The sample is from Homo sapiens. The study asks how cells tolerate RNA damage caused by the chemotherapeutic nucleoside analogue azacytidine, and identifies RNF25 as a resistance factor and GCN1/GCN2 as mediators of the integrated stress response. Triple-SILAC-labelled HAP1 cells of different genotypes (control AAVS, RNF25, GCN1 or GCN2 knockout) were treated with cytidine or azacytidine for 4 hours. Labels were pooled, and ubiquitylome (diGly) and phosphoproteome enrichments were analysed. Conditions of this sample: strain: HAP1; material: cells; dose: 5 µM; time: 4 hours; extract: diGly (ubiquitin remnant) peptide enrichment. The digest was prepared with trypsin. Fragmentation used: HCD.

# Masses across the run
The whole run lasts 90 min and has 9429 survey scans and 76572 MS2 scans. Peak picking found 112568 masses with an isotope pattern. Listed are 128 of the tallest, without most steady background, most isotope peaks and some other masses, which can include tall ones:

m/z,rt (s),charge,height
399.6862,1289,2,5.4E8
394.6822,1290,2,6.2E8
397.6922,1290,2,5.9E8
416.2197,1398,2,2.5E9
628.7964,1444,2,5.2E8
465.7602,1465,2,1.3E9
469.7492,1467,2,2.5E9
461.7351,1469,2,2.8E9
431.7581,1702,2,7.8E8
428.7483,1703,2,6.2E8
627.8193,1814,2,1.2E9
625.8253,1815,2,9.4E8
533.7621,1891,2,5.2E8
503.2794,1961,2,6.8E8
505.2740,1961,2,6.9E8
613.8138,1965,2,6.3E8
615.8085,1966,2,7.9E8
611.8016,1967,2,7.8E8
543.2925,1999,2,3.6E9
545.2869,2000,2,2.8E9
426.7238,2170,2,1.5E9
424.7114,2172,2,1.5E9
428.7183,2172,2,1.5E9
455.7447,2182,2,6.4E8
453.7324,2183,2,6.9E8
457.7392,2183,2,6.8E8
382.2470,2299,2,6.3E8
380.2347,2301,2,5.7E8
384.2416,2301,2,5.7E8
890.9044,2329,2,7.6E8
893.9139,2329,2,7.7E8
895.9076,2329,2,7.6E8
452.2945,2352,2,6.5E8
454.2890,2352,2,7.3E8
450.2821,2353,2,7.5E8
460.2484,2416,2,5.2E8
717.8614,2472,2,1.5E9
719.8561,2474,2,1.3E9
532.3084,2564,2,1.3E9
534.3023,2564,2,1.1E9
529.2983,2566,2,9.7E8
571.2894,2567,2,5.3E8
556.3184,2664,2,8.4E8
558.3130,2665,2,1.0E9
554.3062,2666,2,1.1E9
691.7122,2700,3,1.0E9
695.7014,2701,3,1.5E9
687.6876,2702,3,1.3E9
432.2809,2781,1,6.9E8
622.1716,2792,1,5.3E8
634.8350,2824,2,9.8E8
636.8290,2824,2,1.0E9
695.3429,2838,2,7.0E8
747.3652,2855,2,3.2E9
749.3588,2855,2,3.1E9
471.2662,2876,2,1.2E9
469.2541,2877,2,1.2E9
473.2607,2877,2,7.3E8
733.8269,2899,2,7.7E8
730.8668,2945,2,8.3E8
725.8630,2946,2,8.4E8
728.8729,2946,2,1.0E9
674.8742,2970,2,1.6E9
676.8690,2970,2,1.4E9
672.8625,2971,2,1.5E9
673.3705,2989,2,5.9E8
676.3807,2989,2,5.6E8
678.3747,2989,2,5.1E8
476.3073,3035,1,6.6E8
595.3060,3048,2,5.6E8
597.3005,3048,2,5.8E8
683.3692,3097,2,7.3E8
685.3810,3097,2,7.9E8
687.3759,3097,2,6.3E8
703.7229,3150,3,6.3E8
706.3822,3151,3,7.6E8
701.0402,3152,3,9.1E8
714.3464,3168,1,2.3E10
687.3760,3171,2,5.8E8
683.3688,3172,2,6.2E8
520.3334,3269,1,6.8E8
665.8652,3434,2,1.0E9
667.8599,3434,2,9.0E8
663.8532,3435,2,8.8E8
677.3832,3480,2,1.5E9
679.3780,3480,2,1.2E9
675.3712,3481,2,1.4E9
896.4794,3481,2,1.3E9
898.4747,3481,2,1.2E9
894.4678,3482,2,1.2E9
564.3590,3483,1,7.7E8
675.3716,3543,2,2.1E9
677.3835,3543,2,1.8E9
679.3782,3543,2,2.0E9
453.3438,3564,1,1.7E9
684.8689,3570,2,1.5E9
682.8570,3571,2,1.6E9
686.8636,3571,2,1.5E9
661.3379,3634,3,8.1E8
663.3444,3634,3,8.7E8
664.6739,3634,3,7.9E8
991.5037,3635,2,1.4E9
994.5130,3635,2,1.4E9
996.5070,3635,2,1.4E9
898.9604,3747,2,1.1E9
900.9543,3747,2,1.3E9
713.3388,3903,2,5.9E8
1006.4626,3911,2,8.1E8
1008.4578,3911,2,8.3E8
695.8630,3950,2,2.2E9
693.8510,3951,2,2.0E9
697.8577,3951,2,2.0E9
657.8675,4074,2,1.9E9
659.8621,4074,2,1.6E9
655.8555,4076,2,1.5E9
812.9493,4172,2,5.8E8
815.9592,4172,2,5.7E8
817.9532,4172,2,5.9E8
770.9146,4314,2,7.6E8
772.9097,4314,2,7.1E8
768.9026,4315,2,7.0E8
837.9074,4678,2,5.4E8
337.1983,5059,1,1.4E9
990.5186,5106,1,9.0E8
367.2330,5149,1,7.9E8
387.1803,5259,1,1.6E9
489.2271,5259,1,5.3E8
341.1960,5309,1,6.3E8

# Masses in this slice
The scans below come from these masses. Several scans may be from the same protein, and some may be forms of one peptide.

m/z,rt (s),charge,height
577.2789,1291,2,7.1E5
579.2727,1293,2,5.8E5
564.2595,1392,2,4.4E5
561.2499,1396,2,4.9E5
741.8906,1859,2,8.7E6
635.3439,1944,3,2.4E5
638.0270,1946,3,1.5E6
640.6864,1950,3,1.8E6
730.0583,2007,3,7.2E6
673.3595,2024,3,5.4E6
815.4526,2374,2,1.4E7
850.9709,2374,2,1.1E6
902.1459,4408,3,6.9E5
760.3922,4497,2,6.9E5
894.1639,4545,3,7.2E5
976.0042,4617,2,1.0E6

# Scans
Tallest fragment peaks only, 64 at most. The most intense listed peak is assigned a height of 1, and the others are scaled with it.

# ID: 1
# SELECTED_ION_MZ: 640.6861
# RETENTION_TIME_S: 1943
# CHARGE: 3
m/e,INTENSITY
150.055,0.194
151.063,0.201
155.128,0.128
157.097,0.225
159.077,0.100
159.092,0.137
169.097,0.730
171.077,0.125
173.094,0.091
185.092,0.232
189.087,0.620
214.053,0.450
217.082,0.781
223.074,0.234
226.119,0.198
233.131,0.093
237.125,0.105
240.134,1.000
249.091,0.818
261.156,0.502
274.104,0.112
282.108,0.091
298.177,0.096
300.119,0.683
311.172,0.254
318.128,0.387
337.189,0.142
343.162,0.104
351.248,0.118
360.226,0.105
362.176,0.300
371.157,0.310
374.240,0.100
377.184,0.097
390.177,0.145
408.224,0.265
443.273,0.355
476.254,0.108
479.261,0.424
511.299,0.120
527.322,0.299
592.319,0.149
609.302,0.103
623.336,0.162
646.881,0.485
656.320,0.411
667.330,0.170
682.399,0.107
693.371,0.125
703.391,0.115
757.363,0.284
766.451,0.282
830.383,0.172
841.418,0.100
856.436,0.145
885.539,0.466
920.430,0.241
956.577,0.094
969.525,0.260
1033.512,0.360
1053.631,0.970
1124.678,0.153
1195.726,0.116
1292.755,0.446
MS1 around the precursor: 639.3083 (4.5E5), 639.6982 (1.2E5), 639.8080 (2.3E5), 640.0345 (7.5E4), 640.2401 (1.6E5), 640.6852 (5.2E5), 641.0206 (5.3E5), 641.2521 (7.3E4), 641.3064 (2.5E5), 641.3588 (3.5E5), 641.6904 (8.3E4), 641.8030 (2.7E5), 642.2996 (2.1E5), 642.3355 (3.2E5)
Peptide: SETAPAAPAAPAPAEK(+8)TPVK(+8) - 99%
Protein: Histone H1.4 (H1-4, P10412)
Fragment ions: 155.128: y1 | 189.087: a2 | 217.082: b2 | 240.134: int. APA | 298.177: int. TPV | 300.119: b3-H2O | 311.172: int. APAA | 318.128: b3 | 337.189: int. PAAP | 351.248: y3 | 371.157: b4-H2O | 408.224: int. PAAPA | 443.273: y8^2+ | 479.261: int. PAAPAA | 527.322: y10^2+ | 646.881: y13^2+ | 682.399: y14^2+ | 766.451: y16^2+ | 885.539: y8 | 956.577: y9 | 1053.631: y10 | 1124.678: y11 | 1292.755: y13

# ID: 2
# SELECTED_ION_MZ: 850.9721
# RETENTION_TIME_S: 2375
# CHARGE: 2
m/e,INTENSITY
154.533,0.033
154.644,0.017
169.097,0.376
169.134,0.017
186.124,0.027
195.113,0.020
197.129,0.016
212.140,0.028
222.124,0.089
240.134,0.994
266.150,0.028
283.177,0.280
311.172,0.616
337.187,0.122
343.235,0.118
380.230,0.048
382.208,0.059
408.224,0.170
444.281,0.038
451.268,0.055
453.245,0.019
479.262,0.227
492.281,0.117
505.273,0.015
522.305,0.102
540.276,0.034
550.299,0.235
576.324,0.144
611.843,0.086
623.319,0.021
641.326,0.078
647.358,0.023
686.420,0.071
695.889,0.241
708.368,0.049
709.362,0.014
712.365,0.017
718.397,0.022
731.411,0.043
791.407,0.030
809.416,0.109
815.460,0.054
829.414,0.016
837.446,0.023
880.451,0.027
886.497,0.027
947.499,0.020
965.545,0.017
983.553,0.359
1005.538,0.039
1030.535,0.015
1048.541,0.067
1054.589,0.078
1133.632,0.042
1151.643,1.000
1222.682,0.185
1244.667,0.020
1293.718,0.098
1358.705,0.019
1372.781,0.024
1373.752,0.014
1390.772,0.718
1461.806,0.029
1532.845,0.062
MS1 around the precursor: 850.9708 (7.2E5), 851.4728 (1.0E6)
Peptide: APAAPAAPAPAEK(gg)TPVK - 99%
Protein: Histone H1.4 (H1-4, P10412)
Fragment ions: 169.097: b2 | 169.134: int. PV-CO | 197.129: int. PV | 212.140: a3 | 222.124: b3-H2O | 240.134: b3 | 266.150: int. PAP | 283.177: a4 | 311.172: b4 | 337.187: int. PAAP | 343.235: y3 | 380.230: a5 | 408.224: b5 | 444.281: y4 | 451.268: a6 | 479.262: b6 | 492.281: y8^2+ | 505.273: int. PAAPAP | 522.305: a7 | 540.276: int. PAEK(gg) | 550.299: b7 | 576.324: y10^2+ | 611.843: y11^2+ | 641.326: int. PAEK(gg)T | 686.420: y5 | 695.889: y13^2+ | 708.368: int. PAPAEK(gg) | 731.411: y14^2+ | 815.460: y6 | 886.497: y7 | 965.545: y8-H2O | 983.553: y8 | 1054.589: y9 | 1133.632: y10-H2O | 1151.643: y10 | 1222.682: y11 | 1293.718: y12 | 1358.705: b14 | 1373.752: y13-NH3 | 1390.772: y13 | 1461.806: y14 | 1532.845: y15

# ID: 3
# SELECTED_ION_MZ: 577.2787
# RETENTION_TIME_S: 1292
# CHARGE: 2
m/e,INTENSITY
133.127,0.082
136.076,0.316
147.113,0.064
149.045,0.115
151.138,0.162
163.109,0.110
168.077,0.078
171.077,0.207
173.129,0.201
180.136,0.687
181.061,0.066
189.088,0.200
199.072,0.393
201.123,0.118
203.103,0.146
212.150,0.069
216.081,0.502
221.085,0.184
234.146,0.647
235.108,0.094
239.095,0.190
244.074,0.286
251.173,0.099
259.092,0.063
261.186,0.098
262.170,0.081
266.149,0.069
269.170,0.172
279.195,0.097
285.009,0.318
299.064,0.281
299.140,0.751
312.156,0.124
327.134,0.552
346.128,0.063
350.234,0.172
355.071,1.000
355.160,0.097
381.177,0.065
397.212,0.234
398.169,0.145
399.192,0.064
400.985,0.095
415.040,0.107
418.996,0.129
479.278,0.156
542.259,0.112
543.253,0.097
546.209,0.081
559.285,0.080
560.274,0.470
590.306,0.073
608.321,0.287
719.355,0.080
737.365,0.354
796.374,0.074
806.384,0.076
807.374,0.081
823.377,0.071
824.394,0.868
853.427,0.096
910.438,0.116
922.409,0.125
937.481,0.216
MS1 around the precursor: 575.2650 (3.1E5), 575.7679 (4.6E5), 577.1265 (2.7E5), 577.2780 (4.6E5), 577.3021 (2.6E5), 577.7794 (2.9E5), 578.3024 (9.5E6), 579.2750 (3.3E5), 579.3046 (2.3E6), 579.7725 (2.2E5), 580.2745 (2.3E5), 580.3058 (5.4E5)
Peptide: ESLSEEEAQK(+4) - 99%
Protein: Serrate RNA effector molecule homolog (SRRT, Q9BXP5)
Fragment ions: 133.127: y1-H2O | 151.138: y1 | 189.088: a2 | 199.072: b2-H2O | 261.186: y2-H2O | 262.170: y2-NH3 | 279.195: y2 | 312.156: b3-H2O | 346.128: int. SEE | 350.234: y3 | 399.192: b4-H2O | 479.278: y4 | 590.306: y5-H2O | 608.321: y5 | 719.355: y6-H2O | 737.365: y6 | 806.384: y7-H2O | 807.374: y7-NH3 | 824.394: y7 | 937.481: y8

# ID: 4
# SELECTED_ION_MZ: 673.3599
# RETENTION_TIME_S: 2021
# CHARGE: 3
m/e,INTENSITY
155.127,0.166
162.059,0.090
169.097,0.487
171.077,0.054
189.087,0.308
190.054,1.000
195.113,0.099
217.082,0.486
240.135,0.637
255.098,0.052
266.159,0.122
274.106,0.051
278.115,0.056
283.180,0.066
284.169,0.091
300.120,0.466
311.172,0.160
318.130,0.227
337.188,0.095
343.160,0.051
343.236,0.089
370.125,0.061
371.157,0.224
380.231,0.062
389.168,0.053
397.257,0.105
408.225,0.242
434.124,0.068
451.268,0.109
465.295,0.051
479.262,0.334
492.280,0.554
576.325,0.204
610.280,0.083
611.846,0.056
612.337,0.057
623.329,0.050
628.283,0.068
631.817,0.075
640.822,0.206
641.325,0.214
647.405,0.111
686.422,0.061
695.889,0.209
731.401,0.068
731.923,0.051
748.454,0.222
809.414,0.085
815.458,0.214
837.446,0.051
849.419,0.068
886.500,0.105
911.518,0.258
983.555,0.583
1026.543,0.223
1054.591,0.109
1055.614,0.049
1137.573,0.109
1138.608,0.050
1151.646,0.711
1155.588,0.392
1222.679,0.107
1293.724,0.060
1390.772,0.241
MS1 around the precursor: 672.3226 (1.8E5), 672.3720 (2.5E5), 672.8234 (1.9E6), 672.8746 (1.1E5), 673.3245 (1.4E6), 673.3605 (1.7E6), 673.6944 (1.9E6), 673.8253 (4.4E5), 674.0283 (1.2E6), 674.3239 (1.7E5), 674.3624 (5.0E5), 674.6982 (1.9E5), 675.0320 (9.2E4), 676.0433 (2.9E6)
Relative to scan 2, this peptide measures about 317.13 Da heavier. The peaks in common include that scan's y10, y10^2+, y11, y11^2+, y12, y13, y13^2+ and y14^2+.
Peptide: SETAPAAPAAPAPAEK(gg)TPVK - 98%
Protein: Histone H1.4 (H1-4, P10412)
Fragment ions: 169.097: int. AP | 189.087: a2 | 217.082: b2 | 240.135: int. APA | 300.120: b3-H2O | 311.172: int. APAA | 318.130: b3 | 337.188: int. PAAP | 343.236: y3 | 371.157: b4-H2O | 389.168: b4 | 408.225: int. PAAPA | 479.262: int. PAAPAA | 492.280: y8^2+ | 576.325: y10^2+ | 610.280: b7-H2O | 611.846: y11^2+ | 641.325: int. PAEK(gg)T | 686.422: y5 | 695.889: y13^2+ | 731.401: y14^2+ | 815.458: y6 | 849.419: b10-H2O | 886.500: y7 | 983.555: y8 | 1054.591: y9 | 1151.646: y10 | 1222.679: y11 | 1293.724: y12 | 1390.772: y13

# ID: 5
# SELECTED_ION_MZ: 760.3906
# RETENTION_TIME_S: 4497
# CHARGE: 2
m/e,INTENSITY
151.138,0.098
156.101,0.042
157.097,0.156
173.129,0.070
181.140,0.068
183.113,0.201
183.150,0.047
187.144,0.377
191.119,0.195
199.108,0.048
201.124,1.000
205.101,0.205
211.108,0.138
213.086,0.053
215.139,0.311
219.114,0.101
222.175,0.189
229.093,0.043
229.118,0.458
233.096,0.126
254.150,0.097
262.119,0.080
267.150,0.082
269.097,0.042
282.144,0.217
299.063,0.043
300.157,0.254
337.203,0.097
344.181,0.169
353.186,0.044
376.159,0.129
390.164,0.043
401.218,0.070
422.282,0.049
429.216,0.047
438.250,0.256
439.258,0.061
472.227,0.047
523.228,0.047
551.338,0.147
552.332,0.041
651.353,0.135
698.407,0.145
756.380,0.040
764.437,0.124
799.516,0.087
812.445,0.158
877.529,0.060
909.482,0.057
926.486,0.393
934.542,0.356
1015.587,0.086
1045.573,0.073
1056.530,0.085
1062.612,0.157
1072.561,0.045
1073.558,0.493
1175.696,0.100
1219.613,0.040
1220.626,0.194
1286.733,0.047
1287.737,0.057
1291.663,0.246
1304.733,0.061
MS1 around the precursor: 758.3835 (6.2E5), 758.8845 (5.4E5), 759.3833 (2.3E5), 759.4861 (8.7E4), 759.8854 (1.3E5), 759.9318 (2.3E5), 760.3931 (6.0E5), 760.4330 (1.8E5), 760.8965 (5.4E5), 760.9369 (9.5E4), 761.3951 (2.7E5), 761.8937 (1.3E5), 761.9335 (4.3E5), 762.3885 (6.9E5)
Peptide: EVAFFNNFLTDAK(+4) - 99%
Protein: Serrate RNA effector molecule homolog (SRRT, Q9BXP5)
Fragment ions: 151.138: y1 | 187.144: int. LT-CO | 191.119: int. AF-CO | 201.124: a2 | 211.108: b2-H2O | 215.139: int. LT | 219.114: int. AF | 222.175: y2 | 229.093: int. NN | 229.118: b2 | 262.119: int. FN | 282.144: b3-H2O | 300.157: b3 | 337.203: y3 | 376.159: int. FNN | 429.216: b4-H2O | 438.250: y4 | 523.228: int. FFNN | 551.338: y5 | 698.407: y6 | 812.445: y7 | 926.486: y8 | 1056.530: y9-NH3 | 1073.558: y9 | 1220.626: y10 | 1291.663: y11

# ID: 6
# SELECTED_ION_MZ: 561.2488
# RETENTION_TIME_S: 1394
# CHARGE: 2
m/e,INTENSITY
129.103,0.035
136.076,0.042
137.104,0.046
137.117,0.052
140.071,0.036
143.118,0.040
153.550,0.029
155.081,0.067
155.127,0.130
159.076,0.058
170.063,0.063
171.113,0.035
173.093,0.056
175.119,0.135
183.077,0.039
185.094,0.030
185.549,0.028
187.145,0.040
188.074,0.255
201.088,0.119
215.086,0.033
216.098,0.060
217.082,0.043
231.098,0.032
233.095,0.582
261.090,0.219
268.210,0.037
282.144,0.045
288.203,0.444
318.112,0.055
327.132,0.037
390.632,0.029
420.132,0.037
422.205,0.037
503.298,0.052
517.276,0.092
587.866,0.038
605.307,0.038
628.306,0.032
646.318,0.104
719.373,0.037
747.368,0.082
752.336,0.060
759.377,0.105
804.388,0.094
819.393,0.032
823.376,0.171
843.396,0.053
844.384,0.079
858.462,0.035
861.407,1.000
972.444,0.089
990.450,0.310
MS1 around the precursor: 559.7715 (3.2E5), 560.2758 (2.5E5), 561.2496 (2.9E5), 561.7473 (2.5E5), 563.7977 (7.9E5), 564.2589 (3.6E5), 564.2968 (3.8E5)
Peptide: MEGGTENDLR - 99%
Protein: Serrate RNA effector molecule homolog (SRRT, Q9BXP5)
Fragment ions: 159.076: int. GT | 175.119: y1 | 216.098: int. GGT | 231.098: int. TE | 233.095: a2 | 261.090: b2 | 288.203: y2 | 318.112: b3 | 422.205: y8-H2O^2+ | 517.276: y4 | 628.306: y5-H2O | 646.318: y5 | 747.368: y6 | 804.388: y7 | 843.396: y8-H2O | 844.384: y8-NH3 | 861.407: y8 | 972.444: y9-H2O | 990.450: y9

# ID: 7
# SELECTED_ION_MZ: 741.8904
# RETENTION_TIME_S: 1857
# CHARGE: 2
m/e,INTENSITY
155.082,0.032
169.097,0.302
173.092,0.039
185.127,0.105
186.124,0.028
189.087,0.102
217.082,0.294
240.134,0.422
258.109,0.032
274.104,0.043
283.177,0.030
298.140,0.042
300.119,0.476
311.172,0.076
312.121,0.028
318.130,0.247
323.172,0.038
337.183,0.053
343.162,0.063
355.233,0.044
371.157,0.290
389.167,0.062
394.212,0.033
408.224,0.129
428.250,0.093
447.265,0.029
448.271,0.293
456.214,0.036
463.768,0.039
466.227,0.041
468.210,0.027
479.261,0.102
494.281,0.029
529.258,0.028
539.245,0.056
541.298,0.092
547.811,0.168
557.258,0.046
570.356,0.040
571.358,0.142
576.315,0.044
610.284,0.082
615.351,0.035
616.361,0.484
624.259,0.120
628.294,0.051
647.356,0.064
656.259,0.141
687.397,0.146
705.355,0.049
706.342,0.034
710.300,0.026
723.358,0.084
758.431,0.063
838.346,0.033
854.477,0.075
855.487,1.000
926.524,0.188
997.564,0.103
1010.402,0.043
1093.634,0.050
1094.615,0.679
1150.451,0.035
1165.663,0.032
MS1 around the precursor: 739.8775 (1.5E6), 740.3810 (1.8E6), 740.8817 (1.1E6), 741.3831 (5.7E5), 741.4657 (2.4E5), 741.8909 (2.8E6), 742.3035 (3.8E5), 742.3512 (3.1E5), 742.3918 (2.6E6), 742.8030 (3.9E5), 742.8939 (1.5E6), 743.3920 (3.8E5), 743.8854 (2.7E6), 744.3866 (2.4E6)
Compared with scan 1, this peptide measures about 437.27 Da lighter. The peaks in common include that scan's b2 and b3. Shifted by that mass, divided by the ion's charge: scan 1's y8 to 448.271 (y4 here), y10 to 616.361 (y6 here), y11 to 687.397 (y7 here), y13 to 855.487 (y9 here), y13^2+ to 428.250 (y9^2+ here).
Peptide: SETAPAAPAAPAPAEK(+4) - 99%
Protein: Histone H1.4 (H1-4, P10412)
Fragment ions: 155.082: int. TA-H2O | 169.097: int. AP | 173.092: int. TA | 189.087: a2 | 217.082: b2 | 240.134: int. APA | 298.140: int. PAE | 300.119: b3-H2O | 311.172: int. APAA | 318.130: b3 | 371.157: b4-H2O | 389.167: b4 | 408.224: int. PAAPA | 428.250: y9^2+ | 448.271: y4 | 463.768: y10^2+ | 466.227: int. PAPAE | 468.210: b5-H2O | 479.261: int. PAAPAA | 539.245: b6-H2O | 547.811: y12^2+ | 557.258: b6 | 610.284: b7-H2O | 616.361: y6 | 628.294: b7 | 687.397: y7 | 758.431: y8 | 855.487: y9 | 926.524: y10 | 997.564: y11 | 1094.615: y12

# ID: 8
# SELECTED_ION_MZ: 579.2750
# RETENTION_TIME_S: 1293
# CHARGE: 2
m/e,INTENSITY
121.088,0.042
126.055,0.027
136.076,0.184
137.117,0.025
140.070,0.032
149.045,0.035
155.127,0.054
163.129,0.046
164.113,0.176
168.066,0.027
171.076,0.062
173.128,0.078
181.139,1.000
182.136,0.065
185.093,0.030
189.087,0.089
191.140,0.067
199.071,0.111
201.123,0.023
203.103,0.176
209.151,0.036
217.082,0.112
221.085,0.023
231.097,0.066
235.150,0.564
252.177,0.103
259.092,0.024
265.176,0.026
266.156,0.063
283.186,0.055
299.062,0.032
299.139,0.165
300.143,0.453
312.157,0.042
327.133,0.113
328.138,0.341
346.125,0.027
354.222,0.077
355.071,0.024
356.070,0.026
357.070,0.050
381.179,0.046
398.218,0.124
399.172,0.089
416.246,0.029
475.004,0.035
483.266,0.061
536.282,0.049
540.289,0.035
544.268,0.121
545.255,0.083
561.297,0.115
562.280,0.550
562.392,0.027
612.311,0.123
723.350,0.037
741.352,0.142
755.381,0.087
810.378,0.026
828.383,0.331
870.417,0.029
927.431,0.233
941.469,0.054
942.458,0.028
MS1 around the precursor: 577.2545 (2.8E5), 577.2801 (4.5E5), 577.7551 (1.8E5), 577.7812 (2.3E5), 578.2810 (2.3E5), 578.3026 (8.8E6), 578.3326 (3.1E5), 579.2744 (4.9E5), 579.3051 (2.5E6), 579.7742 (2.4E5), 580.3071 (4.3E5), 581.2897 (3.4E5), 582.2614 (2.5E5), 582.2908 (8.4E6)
Against scan 3, this peptide measures about 3.99 Da heavier. Moved by the same mass: scan 3's y1 to 155.127, y2 to 283.186, y3 to 354.222, y4 to 483.266, y5 to 612.311.
Peptide: ESLSEEEAQK(+8) - 99%
Protein: Serrate RNA effector molecule homolog (SRRT, Q9BXP5)
Fragment ions: 137.117: y1-H2O | 155.127: y1 | 189.087: a2 | 199.071: b2-H2O | 217.082: b2 | 265.176: y2-H2O | 266.156: y2-NH3 | 283.186: y2 | 312.157: b3-H2O | 354.222: y3 | 483.266: y4 | 612.311: y5 | 741.352: y6 | 810.378: y7-H2O | 828.383: y7 | 941.469: y8

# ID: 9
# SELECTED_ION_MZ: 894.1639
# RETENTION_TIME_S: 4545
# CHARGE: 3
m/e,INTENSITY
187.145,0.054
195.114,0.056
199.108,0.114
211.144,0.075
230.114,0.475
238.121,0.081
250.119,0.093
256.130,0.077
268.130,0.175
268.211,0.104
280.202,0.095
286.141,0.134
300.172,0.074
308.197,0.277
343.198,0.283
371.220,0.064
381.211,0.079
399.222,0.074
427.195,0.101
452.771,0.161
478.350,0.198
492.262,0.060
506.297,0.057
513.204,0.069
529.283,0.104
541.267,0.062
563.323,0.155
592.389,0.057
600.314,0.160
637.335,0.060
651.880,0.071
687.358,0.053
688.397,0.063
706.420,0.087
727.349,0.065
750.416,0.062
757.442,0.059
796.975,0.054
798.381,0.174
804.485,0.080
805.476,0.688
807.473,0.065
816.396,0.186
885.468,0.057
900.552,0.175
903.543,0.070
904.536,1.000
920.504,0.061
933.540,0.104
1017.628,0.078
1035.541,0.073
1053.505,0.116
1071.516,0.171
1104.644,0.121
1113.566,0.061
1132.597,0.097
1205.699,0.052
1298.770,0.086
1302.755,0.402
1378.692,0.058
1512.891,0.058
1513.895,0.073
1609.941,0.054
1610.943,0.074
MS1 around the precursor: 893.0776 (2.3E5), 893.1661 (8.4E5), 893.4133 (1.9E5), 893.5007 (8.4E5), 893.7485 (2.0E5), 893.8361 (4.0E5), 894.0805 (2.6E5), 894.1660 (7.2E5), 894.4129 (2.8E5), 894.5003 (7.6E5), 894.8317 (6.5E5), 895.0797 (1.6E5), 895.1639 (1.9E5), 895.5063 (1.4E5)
Peptide: TQLWASEPGTPPLPTSLPSQNPILK(+8) - 90%
Protein: Serrate RNA effector molecule homolog (SRRT, Q9BXP5)
Fragment ions: 195.114: int. PP | 199.108: int. TP | 211.144: int. PL | 230.114: b2 | 238.121: int. PGT-H2O | 256.130: int. PGT | 268.130: int. PTS-H2O | 268.211: y2 | 286.141: int. PTS | 300.172: int. LW | 308.197: int. PPL | 343.198: b3 | 399.222: int. LPTS | 427.195: int. PSQN | 452.771: y8^2+ | 478.350: y4 | 506.297: int. PPLPT | 529.283: b4 | 563.323: int. PGTPPL | 592.389: y5 | 600.314: b5 | 637.335: int. PSQNPI | 651.880: y12^2+ | 798.381: b7-H2O | 805.476: y15^2+ | 807.473: y7 | 816.396: b7 | 904.536: y8 | 1017.628: y9 | 1053.505: b10-H2O | 1071.516: b10 | 1104.644: y10 | 1205.699: y11 | 1302.755: y12 | 1378.692: b13 | 1512.891: y14 | 1513.895: y14 isotope | 1609.941: y15 | 1610.943: y15 isotope

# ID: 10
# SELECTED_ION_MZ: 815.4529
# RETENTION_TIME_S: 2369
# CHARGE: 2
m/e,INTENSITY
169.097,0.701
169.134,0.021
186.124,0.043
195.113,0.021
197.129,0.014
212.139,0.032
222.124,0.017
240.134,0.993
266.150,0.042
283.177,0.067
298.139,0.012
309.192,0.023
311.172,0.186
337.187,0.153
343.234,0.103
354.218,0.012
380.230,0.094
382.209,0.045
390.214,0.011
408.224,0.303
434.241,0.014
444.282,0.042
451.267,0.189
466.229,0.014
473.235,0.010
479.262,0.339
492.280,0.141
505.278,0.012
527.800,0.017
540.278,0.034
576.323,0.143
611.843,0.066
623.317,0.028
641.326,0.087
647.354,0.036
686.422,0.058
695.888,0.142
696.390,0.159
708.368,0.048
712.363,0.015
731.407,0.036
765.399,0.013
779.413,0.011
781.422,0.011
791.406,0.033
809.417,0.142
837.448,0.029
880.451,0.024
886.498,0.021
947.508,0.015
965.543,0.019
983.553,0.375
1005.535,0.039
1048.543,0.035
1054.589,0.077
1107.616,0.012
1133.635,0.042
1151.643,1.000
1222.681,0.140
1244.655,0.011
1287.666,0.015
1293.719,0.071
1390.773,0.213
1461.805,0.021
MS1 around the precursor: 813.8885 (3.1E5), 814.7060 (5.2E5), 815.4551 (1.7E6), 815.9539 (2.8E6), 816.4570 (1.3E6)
Against scan 2, the neutral mass is about 71.04 Da lighter. The two peak together, so the shorter may have broken off the longer in the ion source. The peaks in common include that scan's y10, y11, y11^2+, y12, y13, y13^2+, y14 and y14^2+. Shifted by that mass: scan 2's b3 to 169.097 (b2 here), b4 to 240.134 (b3 here), b5 to 337.187 (b4 here), b6 to 408.224 (b5 here), b7 to 479.262 (b6 here).
Peptide: PAAPAAPAPAEK(gg)TPVK - 99%
Protein: Histone H1.4 (H1-4, P10412)
Fragment ions: 169.097: b2 | 169.134: int. PV-CO | 197.129: int. PV | 212.139: a3 | 222.124: b3-H2O | 240.134: b3 | 266.150: int. PAP | 298.139: int. PAE | 309.192: a4 | 311.172: int. AAPA | 337.187: b4 | 343.234: y3 | 380.230: a5 | 390.214: b5-H2O | 408.224: b5 | 444.282: y4 | 451.267: a6 | 466.229: int. PAPAE | 473.235: int. EK(gg)T | 479.262: b6 | 492.280: y8^2+ | 505.278: int. PAAPAP | 527.800: y9^2+ | 540.278: int. PAEK(gg) | 611.843: y11^2+ | 641.326: int. PAEK(gg)T | 647.354: b8 | 686.422: y5 | 695.888: y13^2+ | 696.390: y13^2+ isotope | 708.368: int. PAPAEK(gg) | 731.407: y14^2+ | 886.498: y7 | 965.543: y8-H2O | 983.553: y8 | 1054.589: y9 | 1133.635: y10-H2O | 1151.643: y10 | 1222.681: y11 | 1287.666: b13 | 1293.719: y12 | 1390.773: y13 | 1461.805: y14

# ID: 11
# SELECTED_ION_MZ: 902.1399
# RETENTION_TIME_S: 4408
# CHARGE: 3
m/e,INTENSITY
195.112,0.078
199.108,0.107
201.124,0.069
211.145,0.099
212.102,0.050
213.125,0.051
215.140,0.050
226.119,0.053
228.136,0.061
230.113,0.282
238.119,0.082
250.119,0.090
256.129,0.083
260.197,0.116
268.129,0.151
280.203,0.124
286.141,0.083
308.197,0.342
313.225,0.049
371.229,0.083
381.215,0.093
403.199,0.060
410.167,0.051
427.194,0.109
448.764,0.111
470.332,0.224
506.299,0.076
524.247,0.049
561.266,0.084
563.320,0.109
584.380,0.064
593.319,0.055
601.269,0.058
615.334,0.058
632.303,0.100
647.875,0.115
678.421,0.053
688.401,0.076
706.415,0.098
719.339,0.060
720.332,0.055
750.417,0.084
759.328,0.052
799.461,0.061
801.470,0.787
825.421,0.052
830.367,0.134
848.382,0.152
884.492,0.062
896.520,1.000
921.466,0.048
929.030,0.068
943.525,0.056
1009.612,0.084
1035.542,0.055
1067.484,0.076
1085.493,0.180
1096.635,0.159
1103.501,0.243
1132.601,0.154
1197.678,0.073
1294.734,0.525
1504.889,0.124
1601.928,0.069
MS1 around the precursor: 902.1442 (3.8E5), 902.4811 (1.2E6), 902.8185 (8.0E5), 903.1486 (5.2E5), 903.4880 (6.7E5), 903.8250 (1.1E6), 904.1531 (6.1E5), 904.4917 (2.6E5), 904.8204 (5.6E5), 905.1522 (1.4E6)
Peptide: TQLW(diox)ASEPGTPPLPTSLPSQNPILK - 90%
Protein: Serrate RNA effector molecule homolog (SRRT, Q9BXP5)
Fragment ions: 195.112: int. PP | 199.108: int. TP | 201.124: int. SL | 211.145: int. PL | 212.102: b2-H2O | 230.113: b2 | 238.119: int. PGT-H2O | 256.129: int. PGT | 260.197: y2 | 268.129: int. PTS-H2O | 286.141: int. PTS | 308.197: int. PPL | 403.199: int. LW(diox)A | 427.194: int. PSQN | 448.764: y8^2+ | 470.332: y4 | 506.299: int. PPLPT | 524.247: int. PSQNP | 561.266: b4 | 563.320: int. PGTPPL | 584.380: y5 | 632.303: b5 | 647.875: y12^2+ | 719.339: b6 | 799.461: y7 | 801.470: y15^2+ | 830.367: b7-H2O | 848.382: b7 | 896.520: y8 | 929.030: y18^2+ | 1009.612: y9 | 1085.493: b10-H2O | 1096.635: y10 | 1103.501: b10 | 1197.678: y11 | 1294.734: y12 | 1504.889: y14 | 1601.928: y15

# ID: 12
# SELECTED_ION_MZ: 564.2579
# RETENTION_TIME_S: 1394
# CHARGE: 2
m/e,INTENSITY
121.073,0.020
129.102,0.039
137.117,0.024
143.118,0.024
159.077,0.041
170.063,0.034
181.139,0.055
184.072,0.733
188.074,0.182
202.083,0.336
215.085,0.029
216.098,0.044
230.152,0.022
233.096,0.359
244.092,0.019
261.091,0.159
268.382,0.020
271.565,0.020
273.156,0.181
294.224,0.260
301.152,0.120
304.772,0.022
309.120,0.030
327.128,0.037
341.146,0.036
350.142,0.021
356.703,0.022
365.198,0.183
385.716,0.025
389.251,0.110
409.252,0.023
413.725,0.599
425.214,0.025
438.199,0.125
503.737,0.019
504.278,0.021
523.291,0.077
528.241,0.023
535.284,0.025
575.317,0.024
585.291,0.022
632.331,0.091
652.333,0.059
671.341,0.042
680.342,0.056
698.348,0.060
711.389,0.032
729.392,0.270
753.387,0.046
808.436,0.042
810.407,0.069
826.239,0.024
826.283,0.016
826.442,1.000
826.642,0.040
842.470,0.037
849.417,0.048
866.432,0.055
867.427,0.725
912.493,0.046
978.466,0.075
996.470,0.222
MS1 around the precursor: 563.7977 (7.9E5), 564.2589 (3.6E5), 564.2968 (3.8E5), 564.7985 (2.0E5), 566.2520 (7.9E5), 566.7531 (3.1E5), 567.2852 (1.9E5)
Compared with scan 6, the neutral mass is about 6.02 Da heavier. Shared peaks include scan 6's b2. Moved by the same mass: that scan's y1 to 181.139, y2 to 294.224, y4 to 523.291, y5 to 652.333, y6 to 753.387.
Peptide: MEGGTENDLR(+6) - 99%
Protein: Serrate RNA effector molecule homolog (SRRT, Q9BXP5)
Fragment ions: 181.139: y1 | 216.098: int. GGT | 233.096: a2 | 244.092: int. EGG | 261.091: b2 | 294.224: y2 | 409.252: y3 | 425.214: y8-H2O^2+ | 523.291: y4 | 652.333: y5 | 753.387: y6 | 810.407: y7 | 849.417: y8-H2O | 867.427: y8 | 978.466: y9-H2O | 996.470: y9

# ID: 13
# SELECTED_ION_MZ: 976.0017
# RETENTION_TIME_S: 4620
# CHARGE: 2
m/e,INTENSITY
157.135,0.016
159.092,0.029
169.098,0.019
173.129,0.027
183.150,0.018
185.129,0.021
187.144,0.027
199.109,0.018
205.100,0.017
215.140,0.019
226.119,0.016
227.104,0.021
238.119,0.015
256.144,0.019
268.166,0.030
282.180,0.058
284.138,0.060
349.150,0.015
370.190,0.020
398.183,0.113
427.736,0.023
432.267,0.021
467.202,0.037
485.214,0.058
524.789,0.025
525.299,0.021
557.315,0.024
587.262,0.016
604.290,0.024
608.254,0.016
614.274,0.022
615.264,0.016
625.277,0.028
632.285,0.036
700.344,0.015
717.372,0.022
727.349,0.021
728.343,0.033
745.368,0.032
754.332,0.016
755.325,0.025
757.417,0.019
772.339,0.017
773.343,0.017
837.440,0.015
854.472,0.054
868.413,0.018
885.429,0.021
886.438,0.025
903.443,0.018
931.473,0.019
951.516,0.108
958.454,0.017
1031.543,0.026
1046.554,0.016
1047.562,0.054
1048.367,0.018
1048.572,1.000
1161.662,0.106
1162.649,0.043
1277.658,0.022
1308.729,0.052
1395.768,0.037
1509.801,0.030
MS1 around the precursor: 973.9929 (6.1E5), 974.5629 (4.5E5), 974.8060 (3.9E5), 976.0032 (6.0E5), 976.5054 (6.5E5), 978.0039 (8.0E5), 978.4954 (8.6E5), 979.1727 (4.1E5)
Peptide: SAPWNSFLPPPPPMPGPR(+6) - 99%
Protein: Survival motor neuron protein (SMN1, Q16637)
Fragment ions: 159.092: imm. W | 169.098: int. AP | 238.119: b3-H2O | 256.144: int. PW-CO | 284.138: int. PW | 349.150: int. NSF | 398.183: int. PWN | 432.267: y4 | 485.214: int. PWNS | 524.789: y10^2+ | 625.277: b6-H2O | 632.285: int. PWNSF | 745.368: int. PWNSFL | 757.417: y7 | 772.339: b7-H2O | 773.343: b7-H2O isotope | 837.440: y8-NH3 | 854.472: y8 | 885.429: b8-H2O | 903.443: b8 | 951.516: y9 | 1031.543: y10-NH3 | 1048.572: y10 | 1161.662: y11 | 1308.729: y12 | 1395.768: y13 | 1509.801: y14

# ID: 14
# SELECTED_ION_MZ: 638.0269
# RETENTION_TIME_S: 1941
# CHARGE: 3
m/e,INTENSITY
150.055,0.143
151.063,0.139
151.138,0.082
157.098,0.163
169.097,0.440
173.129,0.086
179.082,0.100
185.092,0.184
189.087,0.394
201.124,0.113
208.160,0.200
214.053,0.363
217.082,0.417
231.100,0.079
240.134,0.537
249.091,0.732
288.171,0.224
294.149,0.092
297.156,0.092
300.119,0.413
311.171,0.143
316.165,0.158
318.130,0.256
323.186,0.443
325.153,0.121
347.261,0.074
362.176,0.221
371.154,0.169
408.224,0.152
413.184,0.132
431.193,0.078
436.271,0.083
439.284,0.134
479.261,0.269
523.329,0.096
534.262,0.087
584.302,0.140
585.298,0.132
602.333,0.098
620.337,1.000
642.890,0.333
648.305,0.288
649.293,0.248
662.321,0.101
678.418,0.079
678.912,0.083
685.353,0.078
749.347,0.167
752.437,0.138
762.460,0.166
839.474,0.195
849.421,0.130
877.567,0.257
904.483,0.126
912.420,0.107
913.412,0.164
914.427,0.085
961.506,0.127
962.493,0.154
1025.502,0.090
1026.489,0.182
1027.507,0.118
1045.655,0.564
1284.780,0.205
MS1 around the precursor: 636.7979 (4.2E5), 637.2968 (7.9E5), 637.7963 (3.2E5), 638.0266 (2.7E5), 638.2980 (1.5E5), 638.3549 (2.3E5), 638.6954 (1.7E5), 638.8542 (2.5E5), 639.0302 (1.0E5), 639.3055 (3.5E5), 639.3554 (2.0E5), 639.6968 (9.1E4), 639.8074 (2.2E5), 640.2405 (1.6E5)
Relative to scan 7, this peptide measures about 429.29 Da heavier. The peaks in common include that scan's b2 and b3. Moved by the same mass, divided by the ion's charge: scan 7's y4 to 877.567 (y8 here), y6 to 1045.655 (y10 here), y9 to 1284.780 (y13 here), y9^2+ to 642.890 (y13^2+ here), y10^2+ to 678.418 (y14^2+ here).
Peptide: SETAPAAPAAPAPAEK(+4)TPVK(+4) - 90%
Protein: Histone H1.4 (H1-4, P10412)
Fragment ions: 151.138: y1 | 189.087: a2 | 217.082: b2 | 240.134: int. APA | 300.119: b3-H2O | 311.171: int. APAA | 318.130: b3 | 347.261: y3 | 371.154: b4-H2O | 408.224: int. PAAPA | 439.284: y8^2+ | 479.261: int. PAAPAA | 523.329: y10^2+ | 642.890: y13^2+ | 678.418: y14^2+ | 762.460: y16^2+ | 849.421: b10-H2O | 877.567: y8 | 1045.655: y10 | 1284.780: y13

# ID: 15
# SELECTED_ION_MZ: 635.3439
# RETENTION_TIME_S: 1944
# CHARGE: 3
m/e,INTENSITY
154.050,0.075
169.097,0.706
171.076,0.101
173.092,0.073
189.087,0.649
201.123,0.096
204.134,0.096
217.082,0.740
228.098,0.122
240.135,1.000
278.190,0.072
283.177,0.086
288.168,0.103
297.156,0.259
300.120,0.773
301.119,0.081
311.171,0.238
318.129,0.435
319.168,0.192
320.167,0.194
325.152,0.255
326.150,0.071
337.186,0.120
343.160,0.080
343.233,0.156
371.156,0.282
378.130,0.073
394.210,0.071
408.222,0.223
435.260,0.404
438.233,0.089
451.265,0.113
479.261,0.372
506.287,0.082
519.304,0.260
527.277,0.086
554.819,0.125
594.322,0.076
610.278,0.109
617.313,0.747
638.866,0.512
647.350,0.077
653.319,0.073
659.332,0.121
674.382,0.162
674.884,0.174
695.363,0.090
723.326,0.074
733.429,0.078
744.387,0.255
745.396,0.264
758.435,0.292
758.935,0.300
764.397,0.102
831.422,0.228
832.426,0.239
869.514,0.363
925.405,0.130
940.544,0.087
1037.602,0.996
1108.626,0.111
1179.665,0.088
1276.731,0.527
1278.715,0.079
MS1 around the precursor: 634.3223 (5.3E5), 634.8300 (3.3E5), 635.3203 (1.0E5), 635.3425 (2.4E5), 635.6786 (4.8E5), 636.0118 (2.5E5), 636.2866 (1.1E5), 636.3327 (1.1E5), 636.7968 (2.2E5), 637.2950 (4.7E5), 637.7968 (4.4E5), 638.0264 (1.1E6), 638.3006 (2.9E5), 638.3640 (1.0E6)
Compared with scan 14, this peptide measures about 8.05 Da lighter. The peaks in common include that scan's b2 and b3. Moved by the same mass, divided by the ion's charge: that scan's y8 to 869.514, y8^2+ to 435.260, y10 to 1037.602, y10^2+ to 519.304, y13 to 1276.731.
Peptide: SETAPAAPAAPAPAEKTPVK - 99%
Protein: Histone H1.4 (H1-4, P10412)
Fragment ions: 169.097: int. AP | 173.092: int. TA | 189.087: a2 | 217.082: b2 | 240.135: int. APA | 300.120: b3-H2O | 311.171: int. APAA | 318.129: b3 | 337.186: int. PAAP | 343.233: y3 | 371.156: b4-H2O | 408.222: int. PAAPA | 435.260: y8^2+ | 479.261: int. PAAPAA | 519.304: y10^2+ | 554.819: y11^2+ | 594.322: int. PAPAEK | 610.278: b7-H2O | 638.866: y13^2+ | 674.382: y14^2+ | 674.884: y14^2+ isotope | 758.435: y16^2+ | 758.935: y16^2+ isotope | 869.514: y8 | 940.544: y9 | 1037.602: y10 | 1108.626: y11 | 1179.665: y12 | 1276.731: y13

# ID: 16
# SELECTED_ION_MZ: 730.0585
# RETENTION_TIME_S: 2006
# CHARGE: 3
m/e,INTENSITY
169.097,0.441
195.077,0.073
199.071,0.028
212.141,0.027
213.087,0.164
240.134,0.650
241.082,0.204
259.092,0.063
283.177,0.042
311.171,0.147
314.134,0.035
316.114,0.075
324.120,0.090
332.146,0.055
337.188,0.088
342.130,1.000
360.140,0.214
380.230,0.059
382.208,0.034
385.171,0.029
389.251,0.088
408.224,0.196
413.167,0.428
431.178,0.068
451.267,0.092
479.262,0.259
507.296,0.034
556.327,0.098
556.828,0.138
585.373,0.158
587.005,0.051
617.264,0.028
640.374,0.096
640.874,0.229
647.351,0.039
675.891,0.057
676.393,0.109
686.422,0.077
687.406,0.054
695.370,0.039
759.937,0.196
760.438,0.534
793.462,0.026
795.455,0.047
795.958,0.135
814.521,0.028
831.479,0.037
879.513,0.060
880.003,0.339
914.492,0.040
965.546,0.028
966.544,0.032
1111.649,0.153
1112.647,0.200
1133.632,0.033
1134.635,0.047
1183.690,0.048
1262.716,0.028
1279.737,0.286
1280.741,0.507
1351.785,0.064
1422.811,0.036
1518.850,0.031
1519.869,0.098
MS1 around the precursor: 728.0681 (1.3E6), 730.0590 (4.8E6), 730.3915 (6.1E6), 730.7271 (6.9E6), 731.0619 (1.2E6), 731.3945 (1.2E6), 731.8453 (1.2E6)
Peptide: (ac)-SETAPAAPAAPAPAEKTPVK(gg)K - 90%; else (ac)-SETAPAAPAAPAPAEKTPVKK(gg) - 10%
These differ only in where the modification sits.
Protein: Histone H1.4 (H1-4, P10412)
Fragment ions (top candidate): 240.134: int. APA | 241.082: b2-H2O | 259.092: b2 | 311.171: int. APAA | 332.146: a3 | 337.188: int. PAAP | 342.130: b3-H2O | 360.140: b3 | 389.251: y2 | 408.224: int. PAAPA | 413.167: b4-H2O | 431.178: b4 | 479.262: int. PAAPAA | 556.327: y9^2+ | 585.373: y4 | 640.374: y11^2+ | 675.891: y12^2+ | 686.422: y5 | 759.937: y14^2+ | 795.455: y15^2+ | 814.521: y6 | 965.546: y19^2+ | 1111.649: y9 | 1112.647: y9 isotope | 1262.716: y11-NH3 | 1279.737: y11

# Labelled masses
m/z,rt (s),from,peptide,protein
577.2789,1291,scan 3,ESLSEEEAQK(+4),SRRT
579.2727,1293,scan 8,ESLSEEEAQK(+8),SRRT
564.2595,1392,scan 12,MEGGTENDLR(+6),SRRT
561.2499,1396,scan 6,MEGGTENDLR,SRRT
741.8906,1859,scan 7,SETAPAAPAAPAPAEK(+4),H1-4
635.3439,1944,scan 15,SETAPAAPAAPAPAEKTPVK,H1-4
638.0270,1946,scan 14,SETAPAAPAAPAPAEK(+4)TPVK(+4),H1-4
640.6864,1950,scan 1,SETAPAAPAAPAPAEK(+8)TPVK(+8),H1-4
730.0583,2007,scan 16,(ac)-SETAPAAPAAPAPAEKTPVK(gg)K (site uncertain),H1-4
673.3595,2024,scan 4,SETAPAAPAAPAPAEK(gg)TPVK,H1-4
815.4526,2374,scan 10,PAAPAAPAPAEK(gg)TPVK,H1-4
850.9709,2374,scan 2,APAAPAAPAPAEK(gg)TPVK,H1-4
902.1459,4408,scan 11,TQLW(diox)ASEPGTPPLPTSLPSQNPILK,SRRT
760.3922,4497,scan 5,EVAFFNNFLTDAK(+4),SRRT
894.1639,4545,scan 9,TQLWASEPGTPPLPTSLPSQNPILK(+8),SRRT
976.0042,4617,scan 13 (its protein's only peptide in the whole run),SAPWNSFLPPPPPMPGPR(+6),SMN1 (rests on one peptide)

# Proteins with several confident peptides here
- Scans 1, 2, 4, 7, 10, 14, 15 and 16: 5 peptides of Histone H1.4 (H1-4, P10412). These scans cover residues 2-22 of its 219 residues.
- Scans 3, 5, 6, 8, 9, 11 and 12: 4 peptides of Serrate RNA effector molecule homolog (SRRT, Q9BXP5). These scans cover residues 257-266, 535-559, 678-687 and 746-758 of its 876 residues.